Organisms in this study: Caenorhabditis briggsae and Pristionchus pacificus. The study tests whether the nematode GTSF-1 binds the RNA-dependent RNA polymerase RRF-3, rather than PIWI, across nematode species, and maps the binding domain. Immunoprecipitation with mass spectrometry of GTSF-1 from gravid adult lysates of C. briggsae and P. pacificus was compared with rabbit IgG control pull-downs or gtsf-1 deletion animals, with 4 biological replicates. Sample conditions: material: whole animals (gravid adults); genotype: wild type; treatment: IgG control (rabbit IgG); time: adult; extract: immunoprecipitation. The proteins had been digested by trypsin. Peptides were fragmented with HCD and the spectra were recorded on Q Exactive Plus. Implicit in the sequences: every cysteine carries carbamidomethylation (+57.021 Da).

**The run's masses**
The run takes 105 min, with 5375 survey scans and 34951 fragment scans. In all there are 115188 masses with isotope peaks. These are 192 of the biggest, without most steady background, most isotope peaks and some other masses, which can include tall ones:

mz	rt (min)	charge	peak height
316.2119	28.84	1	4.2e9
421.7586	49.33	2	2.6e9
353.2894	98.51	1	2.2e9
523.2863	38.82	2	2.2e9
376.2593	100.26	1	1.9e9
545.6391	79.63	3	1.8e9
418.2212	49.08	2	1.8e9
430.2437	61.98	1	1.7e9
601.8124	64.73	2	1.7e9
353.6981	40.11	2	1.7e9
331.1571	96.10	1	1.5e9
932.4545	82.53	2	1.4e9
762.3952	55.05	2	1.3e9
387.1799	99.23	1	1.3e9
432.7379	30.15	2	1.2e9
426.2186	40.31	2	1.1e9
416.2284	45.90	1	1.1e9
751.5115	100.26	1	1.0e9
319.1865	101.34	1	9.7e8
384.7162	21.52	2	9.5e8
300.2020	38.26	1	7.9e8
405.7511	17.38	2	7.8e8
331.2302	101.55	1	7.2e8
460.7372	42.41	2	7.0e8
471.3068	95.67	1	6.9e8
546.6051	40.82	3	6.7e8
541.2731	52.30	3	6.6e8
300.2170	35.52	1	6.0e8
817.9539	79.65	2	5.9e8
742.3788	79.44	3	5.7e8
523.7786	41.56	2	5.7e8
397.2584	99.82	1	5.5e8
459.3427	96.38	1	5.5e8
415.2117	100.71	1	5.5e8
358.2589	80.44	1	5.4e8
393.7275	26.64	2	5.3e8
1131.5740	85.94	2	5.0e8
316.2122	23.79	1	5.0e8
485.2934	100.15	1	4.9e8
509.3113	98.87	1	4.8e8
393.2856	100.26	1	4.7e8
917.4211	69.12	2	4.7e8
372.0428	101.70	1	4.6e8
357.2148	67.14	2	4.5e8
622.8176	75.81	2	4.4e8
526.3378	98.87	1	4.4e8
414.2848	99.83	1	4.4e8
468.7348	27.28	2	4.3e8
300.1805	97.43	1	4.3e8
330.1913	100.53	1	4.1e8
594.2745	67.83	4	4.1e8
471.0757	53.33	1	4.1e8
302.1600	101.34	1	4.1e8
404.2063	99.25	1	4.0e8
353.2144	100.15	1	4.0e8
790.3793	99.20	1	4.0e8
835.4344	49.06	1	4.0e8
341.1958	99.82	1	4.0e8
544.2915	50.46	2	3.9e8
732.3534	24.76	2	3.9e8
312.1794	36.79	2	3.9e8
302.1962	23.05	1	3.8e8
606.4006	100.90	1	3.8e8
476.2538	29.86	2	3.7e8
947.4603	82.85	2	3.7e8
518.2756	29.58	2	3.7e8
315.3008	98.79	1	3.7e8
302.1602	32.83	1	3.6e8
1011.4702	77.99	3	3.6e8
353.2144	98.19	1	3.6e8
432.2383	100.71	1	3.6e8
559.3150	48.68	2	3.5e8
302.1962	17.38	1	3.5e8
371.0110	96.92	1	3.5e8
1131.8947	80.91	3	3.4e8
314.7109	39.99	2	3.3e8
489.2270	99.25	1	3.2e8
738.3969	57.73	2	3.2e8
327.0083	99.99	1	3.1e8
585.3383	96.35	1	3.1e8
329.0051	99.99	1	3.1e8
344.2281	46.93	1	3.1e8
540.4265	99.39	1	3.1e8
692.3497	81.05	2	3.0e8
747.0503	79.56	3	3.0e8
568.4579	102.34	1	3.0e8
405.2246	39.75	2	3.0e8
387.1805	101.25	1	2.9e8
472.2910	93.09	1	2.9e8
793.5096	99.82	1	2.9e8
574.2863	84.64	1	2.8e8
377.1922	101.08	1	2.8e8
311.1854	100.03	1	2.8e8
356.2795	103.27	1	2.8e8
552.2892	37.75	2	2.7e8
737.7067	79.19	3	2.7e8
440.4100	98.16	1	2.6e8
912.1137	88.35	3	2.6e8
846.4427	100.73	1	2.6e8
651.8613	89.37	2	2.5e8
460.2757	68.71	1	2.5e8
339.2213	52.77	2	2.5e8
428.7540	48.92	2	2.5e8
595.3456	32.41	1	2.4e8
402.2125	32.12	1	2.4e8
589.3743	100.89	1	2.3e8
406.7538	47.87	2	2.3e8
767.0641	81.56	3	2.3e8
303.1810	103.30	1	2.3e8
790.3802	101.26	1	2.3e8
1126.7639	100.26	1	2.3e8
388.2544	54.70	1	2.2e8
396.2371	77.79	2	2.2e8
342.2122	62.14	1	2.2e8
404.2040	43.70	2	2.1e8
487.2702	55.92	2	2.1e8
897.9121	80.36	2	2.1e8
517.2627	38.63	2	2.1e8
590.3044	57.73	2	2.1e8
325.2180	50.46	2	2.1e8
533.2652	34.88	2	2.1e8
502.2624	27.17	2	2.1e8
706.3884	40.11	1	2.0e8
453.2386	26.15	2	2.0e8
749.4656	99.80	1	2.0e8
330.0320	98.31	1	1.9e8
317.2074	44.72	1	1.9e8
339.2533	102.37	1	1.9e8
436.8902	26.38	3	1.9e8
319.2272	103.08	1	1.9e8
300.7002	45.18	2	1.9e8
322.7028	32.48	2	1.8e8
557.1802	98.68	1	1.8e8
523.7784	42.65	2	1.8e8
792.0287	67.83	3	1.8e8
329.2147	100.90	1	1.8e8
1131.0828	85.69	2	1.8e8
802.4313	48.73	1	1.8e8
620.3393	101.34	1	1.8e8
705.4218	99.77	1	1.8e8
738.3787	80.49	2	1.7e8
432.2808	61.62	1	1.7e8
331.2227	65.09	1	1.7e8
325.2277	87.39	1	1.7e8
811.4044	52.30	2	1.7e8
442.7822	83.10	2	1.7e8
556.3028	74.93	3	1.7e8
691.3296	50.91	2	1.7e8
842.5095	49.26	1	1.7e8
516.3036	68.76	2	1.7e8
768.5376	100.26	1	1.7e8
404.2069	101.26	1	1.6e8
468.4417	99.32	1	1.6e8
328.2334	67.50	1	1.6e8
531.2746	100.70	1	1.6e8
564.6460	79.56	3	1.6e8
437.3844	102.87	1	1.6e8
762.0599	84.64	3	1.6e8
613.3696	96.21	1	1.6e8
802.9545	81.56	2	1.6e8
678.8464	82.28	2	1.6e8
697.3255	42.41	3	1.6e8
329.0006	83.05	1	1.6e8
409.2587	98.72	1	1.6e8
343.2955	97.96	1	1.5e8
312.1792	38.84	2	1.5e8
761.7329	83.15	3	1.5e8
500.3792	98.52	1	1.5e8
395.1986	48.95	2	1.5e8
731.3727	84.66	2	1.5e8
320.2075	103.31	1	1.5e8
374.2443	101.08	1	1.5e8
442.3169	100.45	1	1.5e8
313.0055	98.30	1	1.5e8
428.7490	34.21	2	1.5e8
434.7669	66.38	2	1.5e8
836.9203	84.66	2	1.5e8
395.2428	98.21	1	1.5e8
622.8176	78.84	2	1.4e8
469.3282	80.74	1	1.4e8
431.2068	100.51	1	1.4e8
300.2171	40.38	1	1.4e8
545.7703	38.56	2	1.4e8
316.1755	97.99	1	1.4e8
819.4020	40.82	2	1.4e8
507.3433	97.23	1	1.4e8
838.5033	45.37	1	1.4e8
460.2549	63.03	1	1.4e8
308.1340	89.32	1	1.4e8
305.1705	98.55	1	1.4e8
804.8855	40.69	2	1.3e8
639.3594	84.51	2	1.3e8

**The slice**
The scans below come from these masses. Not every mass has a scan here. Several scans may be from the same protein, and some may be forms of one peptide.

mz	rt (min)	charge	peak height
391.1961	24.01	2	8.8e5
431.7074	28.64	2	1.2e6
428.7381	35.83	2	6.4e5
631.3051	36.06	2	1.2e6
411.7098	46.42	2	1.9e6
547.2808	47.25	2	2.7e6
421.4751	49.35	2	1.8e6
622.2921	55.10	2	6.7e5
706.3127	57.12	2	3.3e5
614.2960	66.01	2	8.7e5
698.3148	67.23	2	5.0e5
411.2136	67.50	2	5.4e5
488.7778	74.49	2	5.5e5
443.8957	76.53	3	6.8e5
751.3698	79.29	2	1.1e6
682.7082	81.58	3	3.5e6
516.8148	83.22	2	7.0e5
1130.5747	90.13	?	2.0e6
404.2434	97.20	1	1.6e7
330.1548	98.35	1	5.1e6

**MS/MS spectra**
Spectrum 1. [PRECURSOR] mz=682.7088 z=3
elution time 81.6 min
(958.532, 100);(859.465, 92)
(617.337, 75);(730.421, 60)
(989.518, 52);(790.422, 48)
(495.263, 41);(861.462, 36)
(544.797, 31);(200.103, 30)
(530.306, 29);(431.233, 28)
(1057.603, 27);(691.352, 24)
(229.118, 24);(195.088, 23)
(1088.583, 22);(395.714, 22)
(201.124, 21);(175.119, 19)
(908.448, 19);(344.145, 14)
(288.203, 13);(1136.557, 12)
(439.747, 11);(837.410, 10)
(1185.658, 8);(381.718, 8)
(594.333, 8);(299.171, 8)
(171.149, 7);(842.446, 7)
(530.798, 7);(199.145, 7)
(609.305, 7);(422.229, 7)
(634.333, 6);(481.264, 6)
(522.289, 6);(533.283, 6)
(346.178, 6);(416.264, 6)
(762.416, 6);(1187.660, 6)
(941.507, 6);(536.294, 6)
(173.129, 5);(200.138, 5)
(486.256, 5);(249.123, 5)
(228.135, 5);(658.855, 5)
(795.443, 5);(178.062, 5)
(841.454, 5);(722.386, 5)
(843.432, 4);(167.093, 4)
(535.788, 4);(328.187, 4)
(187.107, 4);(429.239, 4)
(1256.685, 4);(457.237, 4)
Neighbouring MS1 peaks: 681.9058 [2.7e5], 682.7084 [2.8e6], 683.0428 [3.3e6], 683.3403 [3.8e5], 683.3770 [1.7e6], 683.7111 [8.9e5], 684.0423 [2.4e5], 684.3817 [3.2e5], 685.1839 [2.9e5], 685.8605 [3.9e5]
Possible peptides: {"GHPIGATGVAQVVELSNQLR": 0.99}
Protein: propanoyl-CoA C-acyltransferase (WBGene00279885, A0A2A6CM63, Pristionchus pacificus)
Fragment matches:
a(2)	167.093
int(VV-CO)	171.149
int(LS-CO)	173.129
y(1)	175.119
b(2)	195.088
int(VV)	199.145
int(AQ)	200.103
int(QV-CO)	200.138
int(LS)	201.124
int(QV)	228.135
int(VE)	229.118
y(2)	288.203
int(VAQ)	299.171
int(VVE)	328.187
b(8)²⁺	346.178
b(9)²⁺	395.714
y(3)	416.264
b(10)-H2O²⁺	422.229
b(10)²⁺	431.233
b(11)-H2O²⁺	486.256
b(11)²⁺	495.263
y(4)	530.306
b(6)	533.283
b(12)-H2O²⁺	535.788
b(12)-H2O²⁺+i	536.294
b(12)²⁺	544.797
b(13)²⁺	594.333
y(5)	617.337
b(7)	634.333
b(14)²⁺	658.855
b(8)	691.352
y(6)	730.421
b(9)	790.422
y(7)-H2O	841.454
y(7)-NH3	842.446
y(7)	859.465
b(10)	861.462
y(8)-NH3	941.507
y(8)	958.532
b(11)	989.518
y(9)	1057.603
b(12)	1088.583
y(10)	1185.658
b(13)	1187.660

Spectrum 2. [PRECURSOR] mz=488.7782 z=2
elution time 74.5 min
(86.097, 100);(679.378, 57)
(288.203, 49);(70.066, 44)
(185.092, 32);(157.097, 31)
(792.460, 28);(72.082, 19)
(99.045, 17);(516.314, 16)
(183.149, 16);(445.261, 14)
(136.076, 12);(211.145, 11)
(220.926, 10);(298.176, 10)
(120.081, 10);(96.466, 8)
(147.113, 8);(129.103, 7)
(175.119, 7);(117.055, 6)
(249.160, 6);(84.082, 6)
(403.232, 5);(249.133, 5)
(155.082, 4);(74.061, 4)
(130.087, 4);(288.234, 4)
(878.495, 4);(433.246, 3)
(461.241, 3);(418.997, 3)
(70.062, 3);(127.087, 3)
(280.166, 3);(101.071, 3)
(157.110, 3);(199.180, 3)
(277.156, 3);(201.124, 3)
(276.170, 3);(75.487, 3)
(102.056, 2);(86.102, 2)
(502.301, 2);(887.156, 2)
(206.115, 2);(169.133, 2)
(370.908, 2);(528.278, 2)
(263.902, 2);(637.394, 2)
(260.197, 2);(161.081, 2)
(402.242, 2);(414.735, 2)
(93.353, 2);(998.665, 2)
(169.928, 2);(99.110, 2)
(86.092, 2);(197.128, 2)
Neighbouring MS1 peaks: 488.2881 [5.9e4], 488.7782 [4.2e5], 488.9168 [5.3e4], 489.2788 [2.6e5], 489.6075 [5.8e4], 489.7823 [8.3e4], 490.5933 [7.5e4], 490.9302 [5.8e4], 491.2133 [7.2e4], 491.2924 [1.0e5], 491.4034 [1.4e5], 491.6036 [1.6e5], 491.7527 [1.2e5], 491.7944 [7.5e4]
Possible peptides: {"SPIYIDLR": 0.99}
Protein: Uridine 5'-monophosphate synthase (WBGene00099445, A0A2A6CAB4, Pristionchus pacificus)
Fragment matches:
immonium P	70.066
immonium L/I	86.097
immonium Y	136.076
a(2)	157.097
y(1)-H2O	157.110
y(1)	175.119
int(PI-CO)	183.149
b(2)	185.092
int(PI)	211.145
int(IY-CO)	249.160
int(IY)	277.156
b(3)-H2O	280.166
y(2)	288.203
b(3)	298.176
y(3)	403.232
a(4)	433.246
y(7)²⁺	445.261
b(4)	461.241
y(4)	516.314
y(5)	679.378
y(6)	792.460

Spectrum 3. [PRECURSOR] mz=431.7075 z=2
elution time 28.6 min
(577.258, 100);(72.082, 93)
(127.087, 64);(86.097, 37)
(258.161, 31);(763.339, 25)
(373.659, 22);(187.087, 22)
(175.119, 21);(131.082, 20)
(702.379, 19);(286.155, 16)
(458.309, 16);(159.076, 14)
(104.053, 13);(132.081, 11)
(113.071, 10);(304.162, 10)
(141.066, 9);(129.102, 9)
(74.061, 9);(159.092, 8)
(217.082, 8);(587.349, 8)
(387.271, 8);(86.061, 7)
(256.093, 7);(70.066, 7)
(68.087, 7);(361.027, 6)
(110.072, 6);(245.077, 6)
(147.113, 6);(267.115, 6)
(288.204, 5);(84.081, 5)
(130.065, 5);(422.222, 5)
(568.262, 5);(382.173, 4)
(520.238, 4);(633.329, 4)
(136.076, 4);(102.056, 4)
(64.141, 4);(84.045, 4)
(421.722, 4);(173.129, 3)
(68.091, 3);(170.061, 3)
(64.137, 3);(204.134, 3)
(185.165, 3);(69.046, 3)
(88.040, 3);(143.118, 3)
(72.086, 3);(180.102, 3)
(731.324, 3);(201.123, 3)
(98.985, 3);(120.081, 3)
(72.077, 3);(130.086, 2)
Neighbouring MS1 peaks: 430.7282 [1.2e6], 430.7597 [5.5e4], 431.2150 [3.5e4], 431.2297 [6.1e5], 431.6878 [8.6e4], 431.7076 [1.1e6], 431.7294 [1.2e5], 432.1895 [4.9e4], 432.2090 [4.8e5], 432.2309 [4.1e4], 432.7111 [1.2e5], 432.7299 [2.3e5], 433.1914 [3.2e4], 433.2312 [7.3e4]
Possible peptides: {"VWGSEER": 0.95}
Protein: Uncharacterized protein (WBGene00092167, A0A2A6BQH8, Pristionchus pacificus)
Fragment matches:
immonium V	72.082
immonium E-H2O	84.045
immonium E	102.056
immonium W	159.092
y(1)	175.119
int(SE)	217.082
a(2)	258.161
b(2)	286.155
y(2)	304.162
y(6)-NH3²⁺	373.659
y(6)²⁺	382.173
y(4)	520.238
y(5)	577.258
y(6)	763.339

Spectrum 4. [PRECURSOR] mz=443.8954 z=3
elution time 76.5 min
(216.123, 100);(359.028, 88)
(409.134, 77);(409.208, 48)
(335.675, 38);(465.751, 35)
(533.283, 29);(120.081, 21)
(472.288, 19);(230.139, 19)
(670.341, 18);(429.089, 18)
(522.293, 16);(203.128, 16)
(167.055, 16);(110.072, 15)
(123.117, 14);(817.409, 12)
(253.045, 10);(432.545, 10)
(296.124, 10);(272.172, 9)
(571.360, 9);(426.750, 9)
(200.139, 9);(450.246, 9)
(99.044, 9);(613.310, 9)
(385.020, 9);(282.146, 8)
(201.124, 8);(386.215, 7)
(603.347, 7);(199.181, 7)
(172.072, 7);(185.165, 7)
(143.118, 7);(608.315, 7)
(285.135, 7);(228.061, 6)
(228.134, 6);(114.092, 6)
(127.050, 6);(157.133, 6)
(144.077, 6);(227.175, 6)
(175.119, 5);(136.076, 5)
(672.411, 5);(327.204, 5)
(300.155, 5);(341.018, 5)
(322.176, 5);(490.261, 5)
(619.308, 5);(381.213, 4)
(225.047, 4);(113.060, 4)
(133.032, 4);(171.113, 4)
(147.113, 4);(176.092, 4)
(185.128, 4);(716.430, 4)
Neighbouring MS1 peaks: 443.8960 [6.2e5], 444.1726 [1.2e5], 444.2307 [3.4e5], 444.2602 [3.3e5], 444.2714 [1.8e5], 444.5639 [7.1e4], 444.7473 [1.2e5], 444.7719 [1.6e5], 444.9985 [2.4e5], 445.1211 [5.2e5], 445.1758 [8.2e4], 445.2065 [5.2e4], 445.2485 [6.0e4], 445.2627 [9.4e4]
Possible peptides: {"NGDILFHFNPR": 0.99}
Protein: Uncharacterized protein (WBGene00092167, A0A2A6BQH8, Pristionchus pacificus)
Fragment matches:
immonium H	110.072
immonium F	120.081
a(2)	144.077
b(2)	172.072
y(1)	175.119
y(2)	272.172
y(5)²⁺	335.675
y(3)	386.215
y(6)²⁺	409.208
y(7)²⁺	465.751
y(8)²⁺	522.293
y(4)	533.283
y(10)²⁺	608.315
y(5)	670.341
y(6)	817.409

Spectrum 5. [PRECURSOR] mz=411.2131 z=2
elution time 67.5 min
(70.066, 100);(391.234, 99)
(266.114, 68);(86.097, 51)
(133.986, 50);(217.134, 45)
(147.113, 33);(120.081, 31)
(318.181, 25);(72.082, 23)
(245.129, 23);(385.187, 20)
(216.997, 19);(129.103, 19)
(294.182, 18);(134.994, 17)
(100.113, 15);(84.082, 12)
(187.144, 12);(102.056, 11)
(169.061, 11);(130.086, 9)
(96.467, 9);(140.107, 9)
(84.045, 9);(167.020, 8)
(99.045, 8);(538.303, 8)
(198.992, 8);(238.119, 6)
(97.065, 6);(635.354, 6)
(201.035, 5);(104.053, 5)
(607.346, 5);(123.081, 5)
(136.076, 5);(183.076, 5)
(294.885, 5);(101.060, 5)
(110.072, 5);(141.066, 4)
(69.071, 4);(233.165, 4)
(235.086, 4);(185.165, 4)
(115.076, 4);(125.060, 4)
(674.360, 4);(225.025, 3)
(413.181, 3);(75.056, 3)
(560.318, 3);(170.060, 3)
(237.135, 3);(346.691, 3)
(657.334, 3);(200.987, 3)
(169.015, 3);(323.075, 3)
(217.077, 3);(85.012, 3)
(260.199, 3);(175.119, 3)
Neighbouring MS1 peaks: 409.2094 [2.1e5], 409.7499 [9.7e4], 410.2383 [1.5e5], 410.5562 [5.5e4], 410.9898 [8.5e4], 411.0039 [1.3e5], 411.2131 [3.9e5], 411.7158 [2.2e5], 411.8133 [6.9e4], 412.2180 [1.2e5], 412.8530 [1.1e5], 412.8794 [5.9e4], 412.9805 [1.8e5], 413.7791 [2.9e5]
Possible peptides: {"EGPFPFK": 0.98}
Protein: Uncharacterized protein (WBGene00092167, A0A2A6BQH8, Pristionchus pacificus)
Fragment matches:
immonium P	70.066
immonium E-H2O	84.045
immonium K-NH3	84.082
a(1)	102.056
immonium F	120.081
y(1)-H2O	129.103
y(1)-NH3	130.086
y(1)	147.113
b(2)-H2O	169.061
int(PF-CO)	217.134
int(PF)	245.129
b(3)-H2O	266.114
y(2)	294.182
y(5)²⁺	318.181
y(6)²⁺	346.691
y(3)	391.234
b(4)-H2O	413.181
y(4)	538.303
y(5)	635.354

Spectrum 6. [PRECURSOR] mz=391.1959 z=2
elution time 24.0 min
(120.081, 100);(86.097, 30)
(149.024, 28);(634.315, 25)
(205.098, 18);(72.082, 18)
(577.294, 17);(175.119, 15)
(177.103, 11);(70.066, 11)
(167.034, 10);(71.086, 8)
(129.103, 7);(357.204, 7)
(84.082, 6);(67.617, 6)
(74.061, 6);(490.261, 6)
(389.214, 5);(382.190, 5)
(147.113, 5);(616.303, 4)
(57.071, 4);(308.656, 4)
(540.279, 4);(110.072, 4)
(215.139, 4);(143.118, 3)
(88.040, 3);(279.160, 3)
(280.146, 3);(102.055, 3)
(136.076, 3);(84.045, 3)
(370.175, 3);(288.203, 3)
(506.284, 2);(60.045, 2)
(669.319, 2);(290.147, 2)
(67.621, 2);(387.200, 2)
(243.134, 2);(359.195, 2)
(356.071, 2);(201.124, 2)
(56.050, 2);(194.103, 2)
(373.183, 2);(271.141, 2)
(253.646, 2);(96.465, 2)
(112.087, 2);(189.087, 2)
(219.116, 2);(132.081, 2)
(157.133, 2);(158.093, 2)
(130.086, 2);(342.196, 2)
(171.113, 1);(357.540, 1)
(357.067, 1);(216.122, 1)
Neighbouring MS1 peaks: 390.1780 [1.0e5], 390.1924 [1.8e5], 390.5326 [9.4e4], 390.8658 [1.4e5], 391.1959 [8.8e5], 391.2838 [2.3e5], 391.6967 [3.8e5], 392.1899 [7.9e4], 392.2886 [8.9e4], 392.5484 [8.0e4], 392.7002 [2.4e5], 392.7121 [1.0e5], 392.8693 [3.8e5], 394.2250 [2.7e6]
Possible peptides: {"FGSTVDR": 0.99}
Protein: Apg-1 (WBGene00094535, A0A2A6CEU0, Pristionchus pacificus)
Fragment matches:
immonium S	60.045
immonium V	72.082
immonium T	74.061
immonium D	88.040
immonium R-NH3	112.087
immonium F	120.081
y(1)-NH3	158.093
y(1)	175.119
a(2)	177.103
int(ST)	189.087
int(TV)	201.124
b(2)	205.098
y(5)-H2O²⁺	280.146
y(2)	290.147
y(6)-H2O²⁺	308.656
prec-H2O²⁺	382.190
y(3)	389.214
y(4)	490.261
y(5)	577.294
y(6)-H2O	616.303
y(6)	634.315

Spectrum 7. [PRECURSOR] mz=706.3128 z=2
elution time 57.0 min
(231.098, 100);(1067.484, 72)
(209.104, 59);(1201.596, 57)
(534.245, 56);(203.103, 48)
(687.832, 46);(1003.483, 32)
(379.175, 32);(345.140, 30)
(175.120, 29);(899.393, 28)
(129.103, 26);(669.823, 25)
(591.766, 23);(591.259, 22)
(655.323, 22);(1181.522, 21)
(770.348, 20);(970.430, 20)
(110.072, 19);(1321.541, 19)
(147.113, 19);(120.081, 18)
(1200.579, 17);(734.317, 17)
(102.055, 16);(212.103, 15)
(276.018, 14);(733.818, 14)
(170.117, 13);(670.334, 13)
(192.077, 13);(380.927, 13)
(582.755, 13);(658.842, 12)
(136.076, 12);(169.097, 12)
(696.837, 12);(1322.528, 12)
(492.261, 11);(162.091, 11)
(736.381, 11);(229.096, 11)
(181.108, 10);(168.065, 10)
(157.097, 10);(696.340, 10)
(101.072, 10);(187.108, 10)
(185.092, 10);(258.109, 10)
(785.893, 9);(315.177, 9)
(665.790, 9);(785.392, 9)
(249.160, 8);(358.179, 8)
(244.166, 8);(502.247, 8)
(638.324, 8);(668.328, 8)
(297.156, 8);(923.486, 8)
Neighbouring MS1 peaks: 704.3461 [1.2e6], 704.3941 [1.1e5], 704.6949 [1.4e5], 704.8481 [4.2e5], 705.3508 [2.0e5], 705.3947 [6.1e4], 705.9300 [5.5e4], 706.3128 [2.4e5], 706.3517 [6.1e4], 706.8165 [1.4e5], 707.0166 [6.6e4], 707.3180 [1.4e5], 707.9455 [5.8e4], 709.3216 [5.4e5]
Possible peptides: {"TENPAEDYIGM(ox)R": 0.99}
Protein: Uncharacterized protein (WBGene00092167, A0A2A6BQH8, Pristionchus pacificus)
Fragment matches:
immonium E	102.055
immonium Y	136.076
int(PA)	169.097
y(1)	175.120
a(2)	203.103
int(NP)	212.103
b(2)	231.098
y(3)-CH4SO	315.177
b(3)	345.140
y(3)	379.175
y(4)	492.261
y(9)-CH4SO²⁺	502.247
y(9)²⁺	534.245
y(10)-NH3²⁺	582.755
y(10)²⁺	591.259
y(10)²⁺+i	591.766
y(5)	655.323
y(6)	770.348
y(7)	899.393
y(8)	970.430
y(9)-CH4SO	1003.483
y(9)	1067.484
y(10)	1181.522

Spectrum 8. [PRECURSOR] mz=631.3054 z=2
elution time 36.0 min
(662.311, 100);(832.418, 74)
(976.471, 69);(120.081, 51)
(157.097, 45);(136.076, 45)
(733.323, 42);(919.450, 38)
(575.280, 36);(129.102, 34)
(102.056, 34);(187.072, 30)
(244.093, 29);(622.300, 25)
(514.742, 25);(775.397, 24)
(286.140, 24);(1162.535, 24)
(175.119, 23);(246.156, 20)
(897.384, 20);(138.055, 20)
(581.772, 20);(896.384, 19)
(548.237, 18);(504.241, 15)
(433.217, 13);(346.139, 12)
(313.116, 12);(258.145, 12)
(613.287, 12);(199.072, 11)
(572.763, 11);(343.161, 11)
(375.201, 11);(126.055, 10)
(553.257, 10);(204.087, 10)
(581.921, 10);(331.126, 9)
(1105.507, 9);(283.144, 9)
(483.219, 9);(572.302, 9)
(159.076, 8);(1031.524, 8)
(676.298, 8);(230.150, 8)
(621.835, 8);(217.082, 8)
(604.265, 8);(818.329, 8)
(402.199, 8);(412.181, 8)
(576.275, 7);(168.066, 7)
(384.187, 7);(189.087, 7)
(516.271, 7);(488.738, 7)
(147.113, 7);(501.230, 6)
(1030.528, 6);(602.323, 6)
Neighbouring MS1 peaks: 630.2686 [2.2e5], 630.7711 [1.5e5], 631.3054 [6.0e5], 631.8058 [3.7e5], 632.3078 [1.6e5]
Possible peptides: {"VGEGSGLSAEEAR": 0.99}
Protein: Nstp-2 (WBGene00277008, A0A2A6BYB3, Pristionchus pacificus)
Fragment matches:
immonium E	102.056
a(2)	129.102
b(2)	157.097
int(SA)	159.076
y(1)	175.119
int(GE)	187.072
int(GEG)	244.093
y(2)	246.156
a(3)	258.145
b(3)	286.140
int(GEGS)	331.126
b(4)	343.161
y(3)	375.201
b(5)-H2O	412.181
y(10)²⁺	488.738
y(4)	504.241
y(11)²⁺	553.257
y(12)-H2O²⁺	572.763
y(5)	575.280
y(12)²⁺	581.772
prec-H2O²⁺	622.300
y(6)	662.311
y(7)	775.397
y(8)	832.418
y(9)	919.450
y(10)	976.471
y(11)	1105.507
y(12)	1162.535

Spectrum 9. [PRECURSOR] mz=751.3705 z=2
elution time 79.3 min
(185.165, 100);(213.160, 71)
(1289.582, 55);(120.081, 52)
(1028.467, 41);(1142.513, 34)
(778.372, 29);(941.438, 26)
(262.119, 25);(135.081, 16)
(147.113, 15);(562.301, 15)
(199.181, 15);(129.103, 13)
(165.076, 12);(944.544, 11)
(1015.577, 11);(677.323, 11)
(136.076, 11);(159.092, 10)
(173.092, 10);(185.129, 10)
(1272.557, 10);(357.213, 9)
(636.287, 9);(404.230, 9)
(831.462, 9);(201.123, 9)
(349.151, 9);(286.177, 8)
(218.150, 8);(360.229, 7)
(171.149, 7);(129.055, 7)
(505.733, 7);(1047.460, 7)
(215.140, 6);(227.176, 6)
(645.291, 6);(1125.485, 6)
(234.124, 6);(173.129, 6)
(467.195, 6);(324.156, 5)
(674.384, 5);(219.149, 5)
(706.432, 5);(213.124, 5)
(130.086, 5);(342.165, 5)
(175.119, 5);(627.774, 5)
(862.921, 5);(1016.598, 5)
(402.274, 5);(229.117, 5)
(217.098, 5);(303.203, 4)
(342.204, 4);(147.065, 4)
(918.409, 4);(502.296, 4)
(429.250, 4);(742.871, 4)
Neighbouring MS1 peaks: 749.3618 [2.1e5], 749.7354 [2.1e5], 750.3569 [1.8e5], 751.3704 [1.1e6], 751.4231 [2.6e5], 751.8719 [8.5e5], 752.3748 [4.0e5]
Possible peptides: {"LVFNSYTDGTWAK": 0.99}
Protein: Uncharacterized protein (WBGene00092167, A0A2A6BQH8, Pristionchus pacificus)
Fragment matches:
immonium F	120.081
y(1)-H2O	129.103
y(1)-NH3	130.086
immonium Y	136.076
y(1)	147.113
immonium W	159.092
a(2)	185.165
y(2)-NH3	201.123
b(2)	213.160
y(2)	218.150
int(FN-CO)	234.124
int(FN)	262.119
int(FNS)	349.151
b(3)	360.229
y(3)	404.230
y(9)-H2O²⁺	505.733
y(5)	562.301
y(11)-H2O²⁺	636.287
y(11)²⁺	645.291
y(6)	677.323
y(7)	778.372
y(8)	941.438
y(9)	1028.467
y(10)-NH3	1125.485
y(10)	1142.513
y(11)-NH3	1272.557
y(11)	1289.582

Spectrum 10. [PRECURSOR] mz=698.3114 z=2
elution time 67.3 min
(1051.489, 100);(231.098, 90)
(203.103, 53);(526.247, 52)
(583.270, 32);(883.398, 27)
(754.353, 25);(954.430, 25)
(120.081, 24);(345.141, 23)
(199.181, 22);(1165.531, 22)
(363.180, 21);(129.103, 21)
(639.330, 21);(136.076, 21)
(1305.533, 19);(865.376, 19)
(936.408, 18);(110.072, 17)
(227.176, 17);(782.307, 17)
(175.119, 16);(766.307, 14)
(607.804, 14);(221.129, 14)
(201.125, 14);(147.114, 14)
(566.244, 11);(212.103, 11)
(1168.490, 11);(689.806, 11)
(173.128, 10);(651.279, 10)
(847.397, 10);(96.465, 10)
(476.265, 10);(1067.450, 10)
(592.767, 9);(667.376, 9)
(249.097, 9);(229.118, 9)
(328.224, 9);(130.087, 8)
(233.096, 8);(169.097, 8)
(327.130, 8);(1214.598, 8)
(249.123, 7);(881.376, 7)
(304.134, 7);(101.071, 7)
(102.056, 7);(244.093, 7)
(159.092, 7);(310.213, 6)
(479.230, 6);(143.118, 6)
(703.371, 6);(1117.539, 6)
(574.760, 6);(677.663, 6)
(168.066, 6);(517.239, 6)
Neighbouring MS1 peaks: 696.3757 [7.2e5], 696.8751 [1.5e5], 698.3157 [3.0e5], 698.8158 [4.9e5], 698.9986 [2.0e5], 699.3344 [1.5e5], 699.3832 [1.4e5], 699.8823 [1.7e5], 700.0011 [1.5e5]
Relative to scan 7, this peptide measures about 16.00 Da lighter. The peaks in common include that scan's b(2), b(3) and y(1). Shifted by that mass: scan 7's y(3) to 363.180, y(4) to 476.265, y(5) to 639.330, y(6) to 754.353, y(7) to 883.398.
Possible peptides: {"TENPAEDYIGMR": 0.90}
Protein: Uncharacterized protein (WBGene00092167, A0A2A6BQH8, Pristionchus pacificus)
Fragment matches:
immonium E	102.056
immonium Y	136.076
int(PA)	169.097
y(1)	175.119
a(2)	203.103
int(NP)	212.103
b(2)	231.098
int(EN)	244.093
b(3)-H2O	327.130
b(3)	345.141
y(3)	363.180
y(4)	476.265
y(9)-H2O²⁺	517.239
y(9)²⁺	526.247
y(10)-NH3²⁺	574.760
y(10)²⁺	583.270
y(5)	639.330
prec-NH3²⁺	689.806
y(6)	754.353
y(7)	883.398
y(8)	954.430
y(9)	1051.489
y(10)	1165.531

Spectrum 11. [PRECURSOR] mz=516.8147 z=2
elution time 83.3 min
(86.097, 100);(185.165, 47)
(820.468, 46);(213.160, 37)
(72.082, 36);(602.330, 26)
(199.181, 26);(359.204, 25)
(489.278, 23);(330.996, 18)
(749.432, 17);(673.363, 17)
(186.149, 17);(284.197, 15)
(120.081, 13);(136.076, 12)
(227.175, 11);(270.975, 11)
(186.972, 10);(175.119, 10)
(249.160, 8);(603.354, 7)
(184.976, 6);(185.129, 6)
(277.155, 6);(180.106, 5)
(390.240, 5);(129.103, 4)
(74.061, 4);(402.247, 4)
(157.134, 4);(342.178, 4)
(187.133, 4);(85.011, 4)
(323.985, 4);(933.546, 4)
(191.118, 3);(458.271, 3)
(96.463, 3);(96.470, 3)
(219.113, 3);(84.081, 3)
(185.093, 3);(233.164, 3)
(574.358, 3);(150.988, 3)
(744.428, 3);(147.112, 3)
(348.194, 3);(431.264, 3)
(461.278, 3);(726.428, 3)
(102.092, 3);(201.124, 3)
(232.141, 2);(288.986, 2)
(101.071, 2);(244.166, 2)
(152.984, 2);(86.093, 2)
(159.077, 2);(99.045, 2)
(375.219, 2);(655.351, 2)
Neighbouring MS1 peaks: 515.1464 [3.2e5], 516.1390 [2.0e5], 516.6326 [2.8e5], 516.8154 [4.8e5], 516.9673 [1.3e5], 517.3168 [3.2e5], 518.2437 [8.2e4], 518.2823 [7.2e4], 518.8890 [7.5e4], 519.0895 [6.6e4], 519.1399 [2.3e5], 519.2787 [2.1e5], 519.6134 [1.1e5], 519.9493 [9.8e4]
Possible peptides: {"VLAFLSAVGR": 0.99}
Protein: Uridine 5'-monophosphate synthase (WBGene00099445, A0A2A6CAB4, Pristionchus pacificus)
Fragment matches:
immonium V	72.082
immonium L/I	86.097
immonium F	120.081
int(LA-CO)	157.134
int(SA)	159.077
y(1)	175.119
int(LA)	185.129
a(2)	185.165
int(AF-CO)	191.118
int(LS)	201.124
b(2)	213.160
int(AF)	219.113
y(2)	232.141
b(3)	284.197
int(FLS)	348.194
y(7)²⁺	375.219
y(4)	402.247
b(4)	431.264
y(9)-H2O²⁺	458.271
y(5)	489.278
y(7)	749.432
y(8)	820.468
y(9)	933.546

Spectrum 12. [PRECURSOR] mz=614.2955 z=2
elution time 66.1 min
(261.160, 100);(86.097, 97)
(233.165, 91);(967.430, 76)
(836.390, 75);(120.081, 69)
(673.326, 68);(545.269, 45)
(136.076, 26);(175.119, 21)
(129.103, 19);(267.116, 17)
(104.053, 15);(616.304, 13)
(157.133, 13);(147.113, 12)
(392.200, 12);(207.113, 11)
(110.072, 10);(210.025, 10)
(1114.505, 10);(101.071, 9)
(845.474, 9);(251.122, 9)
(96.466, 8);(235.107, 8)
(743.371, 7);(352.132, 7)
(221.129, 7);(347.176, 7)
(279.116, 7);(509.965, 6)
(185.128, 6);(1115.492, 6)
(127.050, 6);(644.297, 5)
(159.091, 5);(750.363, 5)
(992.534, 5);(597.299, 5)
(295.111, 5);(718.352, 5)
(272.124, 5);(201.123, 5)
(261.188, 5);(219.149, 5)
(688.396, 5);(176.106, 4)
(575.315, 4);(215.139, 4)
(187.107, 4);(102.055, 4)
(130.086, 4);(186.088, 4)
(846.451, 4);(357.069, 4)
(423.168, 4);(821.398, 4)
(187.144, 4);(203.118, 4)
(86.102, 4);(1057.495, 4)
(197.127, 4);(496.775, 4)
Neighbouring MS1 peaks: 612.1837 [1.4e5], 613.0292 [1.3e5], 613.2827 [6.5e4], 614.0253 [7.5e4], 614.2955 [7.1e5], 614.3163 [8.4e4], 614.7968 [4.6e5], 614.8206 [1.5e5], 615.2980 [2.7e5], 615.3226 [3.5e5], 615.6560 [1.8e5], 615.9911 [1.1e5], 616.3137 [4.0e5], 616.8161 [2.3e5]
Possible peptides: {"IFMYGAPTGDR": 0.98}
Protein: Uncharacterized protein (WBGene00092167, A0A2A6BQH8, Pristionchus pacificus)
Fragment matches:
immonium L/I	86.097
immonium M	104.053
immonium F	120.081
immonium Y	136.076
y(1)	175.119
a(2)	233.165
int(FM-CO)	251.122
b(2)	261.160
int(MY-CO)	267.116
int(FM)	279.116
int(MY)	295.111
int(MYG)	352.132
b(3)	392.200
int(MYGA)	423.168
y(5)	545.269
y(6)	616.304
y(7)	673.326
y(8)	836.390
y(9)	967.430
y(10)	1114.505

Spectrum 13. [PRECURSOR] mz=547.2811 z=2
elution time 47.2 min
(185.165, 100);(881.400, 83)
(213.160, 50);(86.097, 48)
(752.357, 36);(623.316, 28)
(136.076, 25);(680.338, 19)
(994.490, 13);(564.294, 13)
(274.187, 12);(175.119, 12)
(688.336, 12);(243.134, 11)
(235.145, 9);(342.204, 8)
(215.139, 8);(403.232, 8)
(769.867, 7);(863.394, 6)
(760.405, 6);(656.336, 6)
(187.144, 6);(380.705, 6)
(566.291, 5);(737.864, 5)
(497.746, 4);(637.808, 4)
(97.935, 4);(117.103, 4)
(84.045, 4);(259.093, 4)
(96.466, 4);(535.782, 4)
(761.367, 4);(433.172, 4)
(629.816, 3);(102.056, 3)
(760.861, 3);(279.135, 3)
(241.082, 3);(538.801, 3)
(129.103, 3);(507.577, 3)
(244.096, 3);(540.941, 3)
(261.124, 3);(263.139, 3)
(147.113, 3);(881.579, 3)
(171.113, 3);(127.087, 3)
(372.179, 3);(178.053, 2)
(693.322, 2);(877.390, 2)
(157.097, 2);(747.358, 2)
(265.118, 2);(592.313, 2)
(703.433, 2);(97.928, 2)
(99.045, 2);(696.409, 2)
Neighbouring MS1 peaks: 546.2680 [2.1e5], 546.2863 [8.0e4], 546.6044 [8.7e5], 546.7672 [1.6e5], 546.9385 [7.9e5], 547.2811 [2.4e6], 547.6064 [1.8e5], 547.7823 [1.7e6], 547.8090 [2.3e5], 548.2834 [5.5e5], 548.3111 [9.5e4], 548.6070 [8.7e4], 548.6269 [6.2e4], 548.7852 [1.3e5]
Possible peptides: {"VLEEGYEVR": 0.99}
Protein: Uncharacterized protein (WBGene00092167, A0A2A6BQH8, Pristionchus pacificus)
Fragment matches:
immonium E-H2O	84.045
immonium L/I	86.097
immonium E	102.056
immonium Y	136.076
y(1)	175.119
a(2)	185.165
b(2)	213.160
int(LE-CO)	215.139
int(EE-H2O)	241.082
int(LE)	243.134
int(EE)	259.093
y(2)	274.187
b(3)	342.204
int(LEE)	372.179
y(3)	403.232
y(8)²⁺	497.746
y(4)	566.291
y(5)	623.316
y(6)	752.357
y(7)-H2O	863.394
y(7)	881.400
y(8)	994.490

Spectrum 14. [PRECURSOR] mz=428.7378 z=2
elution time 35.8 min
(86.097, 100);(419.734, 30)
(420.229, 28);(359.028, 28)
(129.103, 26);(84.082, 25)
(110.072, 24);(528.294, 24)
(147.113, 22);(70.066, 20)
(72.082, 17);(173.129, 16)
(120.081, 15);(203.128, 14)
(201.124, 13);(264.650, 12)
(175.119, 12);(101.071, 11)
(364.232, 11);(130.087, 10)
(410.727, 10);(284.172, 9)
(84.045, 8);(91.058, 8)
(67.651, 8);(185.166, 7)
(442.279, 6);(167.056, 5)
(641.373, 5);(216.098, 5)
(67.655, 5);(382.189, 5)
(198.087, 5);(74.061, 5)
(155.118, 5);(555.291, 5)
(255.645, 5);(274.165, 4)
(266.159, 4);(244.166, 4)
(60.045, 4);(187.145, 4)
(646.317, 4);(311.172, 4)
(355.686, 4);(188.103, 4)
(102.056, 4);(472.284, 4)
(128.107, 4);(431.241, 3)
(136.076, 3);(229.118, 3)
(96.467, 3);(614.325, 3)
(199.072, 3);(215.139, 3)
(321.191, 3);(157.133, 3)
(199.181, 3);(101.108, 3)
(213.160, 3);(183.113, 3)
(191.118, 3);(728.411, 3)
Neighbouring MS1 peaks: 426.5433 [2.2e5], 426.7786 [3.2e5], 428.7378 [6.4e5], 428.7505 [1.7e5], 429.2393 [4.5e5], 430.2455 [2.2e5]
Possible peptides: {"QSLPFHK": 0.99}
Protein: Uncharacterized protein (WBGene00092167, A0A2A6BQH8, Pristionchus pacificus)
Fragment matches:
immonium S	60.045
immonium P	70.066
immonium Q-NH3	84.045
immonium K-NH3	84.082
immonium L/I	86.097
a(1)	101.071
immonium K	101.108
immonium H	110.072
immonium F	120.081
y(1)-H2O	129.103
y(1)-NH3	130.087
y(1)	147.113
int(SL-CO)	173.129
int(SL-H2O)	183.113
a(2)	188.103
b(2)-H2O	198.087
b(2)-NH3	199.072
int(SL)	201.124
b(2)	216.098
y(4)²⁺	264.650
y(2)-H2O	266.159
y(2)	284.172
b(3)-H2O	311.172
y(5)²⁺	321.191
b(6)²⁺	355.686
int(PFH)	382.189
prec-H2O²⁺	419.734
prec-NH3²⁺	420.229
y(3)	431.241
y(4)	528.294
b(5)-H2O	555.291
y(5)	641.373
y(6)	728.411

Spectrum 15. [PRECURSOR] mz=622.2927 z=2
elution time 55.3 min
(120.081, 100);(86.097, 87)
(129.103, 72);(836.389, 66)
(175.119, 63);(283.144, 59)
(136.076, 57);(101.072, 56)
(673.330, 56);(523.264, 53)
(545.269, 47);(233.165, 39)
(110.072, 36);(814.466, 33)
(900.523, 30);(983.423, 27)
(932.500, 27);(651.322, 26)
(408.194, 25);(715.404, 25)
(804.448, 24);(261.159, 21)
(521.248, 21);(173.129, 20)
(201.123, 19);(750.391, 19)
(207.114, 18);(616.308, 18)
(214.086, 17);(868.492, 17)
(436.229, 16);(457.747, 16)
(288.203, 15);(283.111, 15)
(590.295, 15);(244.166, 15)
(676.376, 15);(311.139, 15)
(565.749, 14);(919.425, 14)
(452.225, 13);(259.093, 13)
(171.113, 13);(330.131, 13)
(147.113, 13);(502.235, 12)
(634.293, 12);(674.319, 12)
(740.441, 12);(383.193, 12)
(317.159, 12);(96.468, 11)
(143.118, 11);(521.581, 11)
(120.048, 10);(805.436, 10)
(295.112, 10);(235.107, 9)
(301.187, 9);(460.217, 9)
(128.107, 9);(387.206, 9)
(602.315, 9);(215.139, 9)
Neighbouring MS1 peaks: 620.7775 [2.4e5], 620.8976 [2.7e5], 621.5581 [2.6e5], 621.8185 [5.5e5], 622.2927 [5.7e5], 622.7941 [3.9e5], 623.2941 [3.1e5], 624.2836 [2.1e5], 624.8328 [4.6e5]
Compared with scan 12, the neutral mass is about 15.99 Da heavier. Shared peaks include scan 12's b(2), y(1), y(5), y(6), y(7) and y(8). Shifted by that mass: scan 12's b(3) to 408.194, y(9) to 983.423.
Possible peptides: {"IFM(ox)YGAPTGDR": 0.99}
Protein: Uncharacterized protein (WBGene00092167, A0A2A6BQH8, Pristionchus pacificus)
Fragment matches:
immonium L/I	86.097
immonium F	120.081
immonium Y	136.076
y(1)	175.119
a(2)	233.165
b(2)	261.159
b(3)	408.194
y(5)	545.269
y(10)²⁺	565.749
prec-CH4SO²⁺	590.295
y(6)	616.308
y(7)	673.330
y(8)	836.389
y(9)-CH4SO	919.425
y(9)	983.423

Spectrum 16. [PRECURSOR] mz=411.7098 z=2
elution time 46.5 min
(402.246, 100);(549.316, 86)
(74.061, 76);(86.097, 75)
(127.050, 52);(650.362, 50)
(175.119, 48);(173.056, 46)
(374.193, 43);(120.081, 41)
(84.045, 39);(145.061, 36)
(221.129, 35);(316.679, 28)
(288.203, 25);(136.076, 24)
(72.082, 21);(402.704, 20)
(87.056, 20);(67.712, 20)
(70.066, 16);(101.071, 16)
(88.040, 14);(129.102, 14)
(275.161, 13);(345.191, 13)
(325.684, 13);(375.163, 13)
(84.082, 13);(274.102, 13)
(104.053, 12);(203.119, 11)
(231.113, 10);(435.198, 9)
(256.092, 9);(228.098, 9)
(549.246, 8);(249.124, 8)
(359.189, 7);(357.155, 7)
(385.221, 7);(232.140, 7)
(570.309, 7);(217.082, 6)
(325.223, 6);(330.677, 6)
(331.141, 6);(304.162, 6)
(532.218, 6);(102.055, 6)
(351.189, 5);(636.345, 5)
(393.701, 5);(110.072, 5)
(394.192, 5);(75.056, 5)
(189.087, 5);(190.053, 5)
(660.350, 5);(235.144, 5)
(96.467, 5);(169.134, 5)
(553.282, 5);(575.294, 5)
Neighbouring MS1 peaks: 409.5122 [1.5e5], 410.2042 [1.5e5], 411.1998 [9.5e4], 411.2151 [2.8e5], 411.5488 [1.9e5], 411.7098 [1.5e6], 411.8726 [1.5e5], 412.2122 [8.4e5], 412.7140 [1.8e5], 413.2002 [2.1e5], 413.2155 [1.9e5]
Possible peptides: {"GDTFNLR": 0.65}
Protein: Uncharacterized protein (WBGene00092167, A0A2A6BQH8, Pristionchus pacificus), if the peptide is right
Fragment matches:
immonium T	74.061
immonium L/I	86.097
immonium N	87.056
immonium D	88.040
immonium F	120.081
a(2)	145.061
b(2)	173.056
y(1)	175.119
int(DT-CO)	189.087
int(DT)	217.082
int(TF-CO)	221.129
int(TF-H2O)	231.113
int(TF)	249.124
b(3)-H2O	256.092
b(3)	274.102
y(4)²⁺	275.161
y(2)	288.203
y(5)-H2O²⁺	316.679
y(5)²⁺	325.684
y(6)-H2O²⁺	374.193
y(3)-NH3	385.221
y(3)	402.246
prec-H2O²⁺	402.704
y(4)	549.316
y(5)	650.362

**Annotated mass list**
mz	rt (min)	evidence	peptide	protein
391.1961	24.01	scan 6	FGSTVDR	Apg-1 (A0A2A6CEU0)
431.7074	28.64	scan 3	VWGSEER	Uncharacterized protein (A0A2A6BQH8)
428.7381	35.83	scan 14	QSLPFHK	Uncharacterized protein (A0A2A6BQH8)
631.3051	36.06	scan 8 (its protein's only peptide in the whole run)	VGEGSGLSAEEAR	Nstp-2 (A0A2A6BYB3) (rests on one peptide)
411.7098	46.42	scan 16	GDTFNLR (uncertain)	Uncharacterized protein (A0A2A6BQH8), if the peptide is right
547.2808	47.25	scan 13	VLEEGYEVR	Uncharacterized protein (A0A2A6BQH8)
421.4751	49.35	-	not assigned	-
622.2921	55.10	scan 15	IFM(ox)YGAPTGDR	Uncharacterized protein (A0A2A6BQH8)
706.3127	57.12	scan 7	TENPAEDYIGM(ox)R	Uncharacterized protein (A0A2A6BQH8)
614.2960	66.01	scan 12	IFMYGAPTGDR	Uncharacterized protein (A0A2A6BQH8)
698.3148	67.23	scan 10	TENPAEDYIGMR	Uncharacterized protein (A0A2A6BQH8)
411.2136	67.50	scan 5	EGPFPFK	Uncharacterized protein (A0A2A6BQH8)
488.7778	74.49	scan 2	SPIYIDLR	Uridine 5'-monophosphate synthase (A0A2A6CAB4)
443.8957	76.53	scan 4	NGDILFHFNPR	Uncharacterized protein (A0A2A6BQH8)
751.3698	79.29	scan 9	LVFNSYTDGTWAK	Uncharacterized protein (A0A2A6BQH8)
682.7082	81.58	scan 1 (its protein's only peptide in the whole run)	GHPIGATGVAQVVELSNQLR	propanoyl-CoA C-acyltransferase (A0A2A6CM63) (rests on one peptide)
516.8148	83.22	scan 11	VLAFLSAVGR	Uridine 5'-monophosphate synthase (A0A2A6CAB4)
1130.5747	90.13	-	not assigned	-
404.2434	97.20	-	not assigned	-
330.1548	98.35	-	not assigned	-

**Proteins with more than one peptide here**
- Scans 2 and 11: 2 peptides of Uridine 5'-monophosphate synthase (WBGene00099445, A0A2A6CAB4, Pristionchus pacificus). These scans cover residues 434-441 and 581-590 of its 898 residues.
- Scans 3, 4, 5, 7, 9, 10, 12, 13, 14 and 15: 8 peptides of Uncharacterized protein (WBGene00092167, A0A2A6BQH8, Pristionchus pacificus). These scans cover residues 1497-1509, 1513-1519, 1529-1537, 1591-1601, 1610-1620, 1635-1648 and 1680-1691 of its 1707 residues. Scan 16 may belong here too.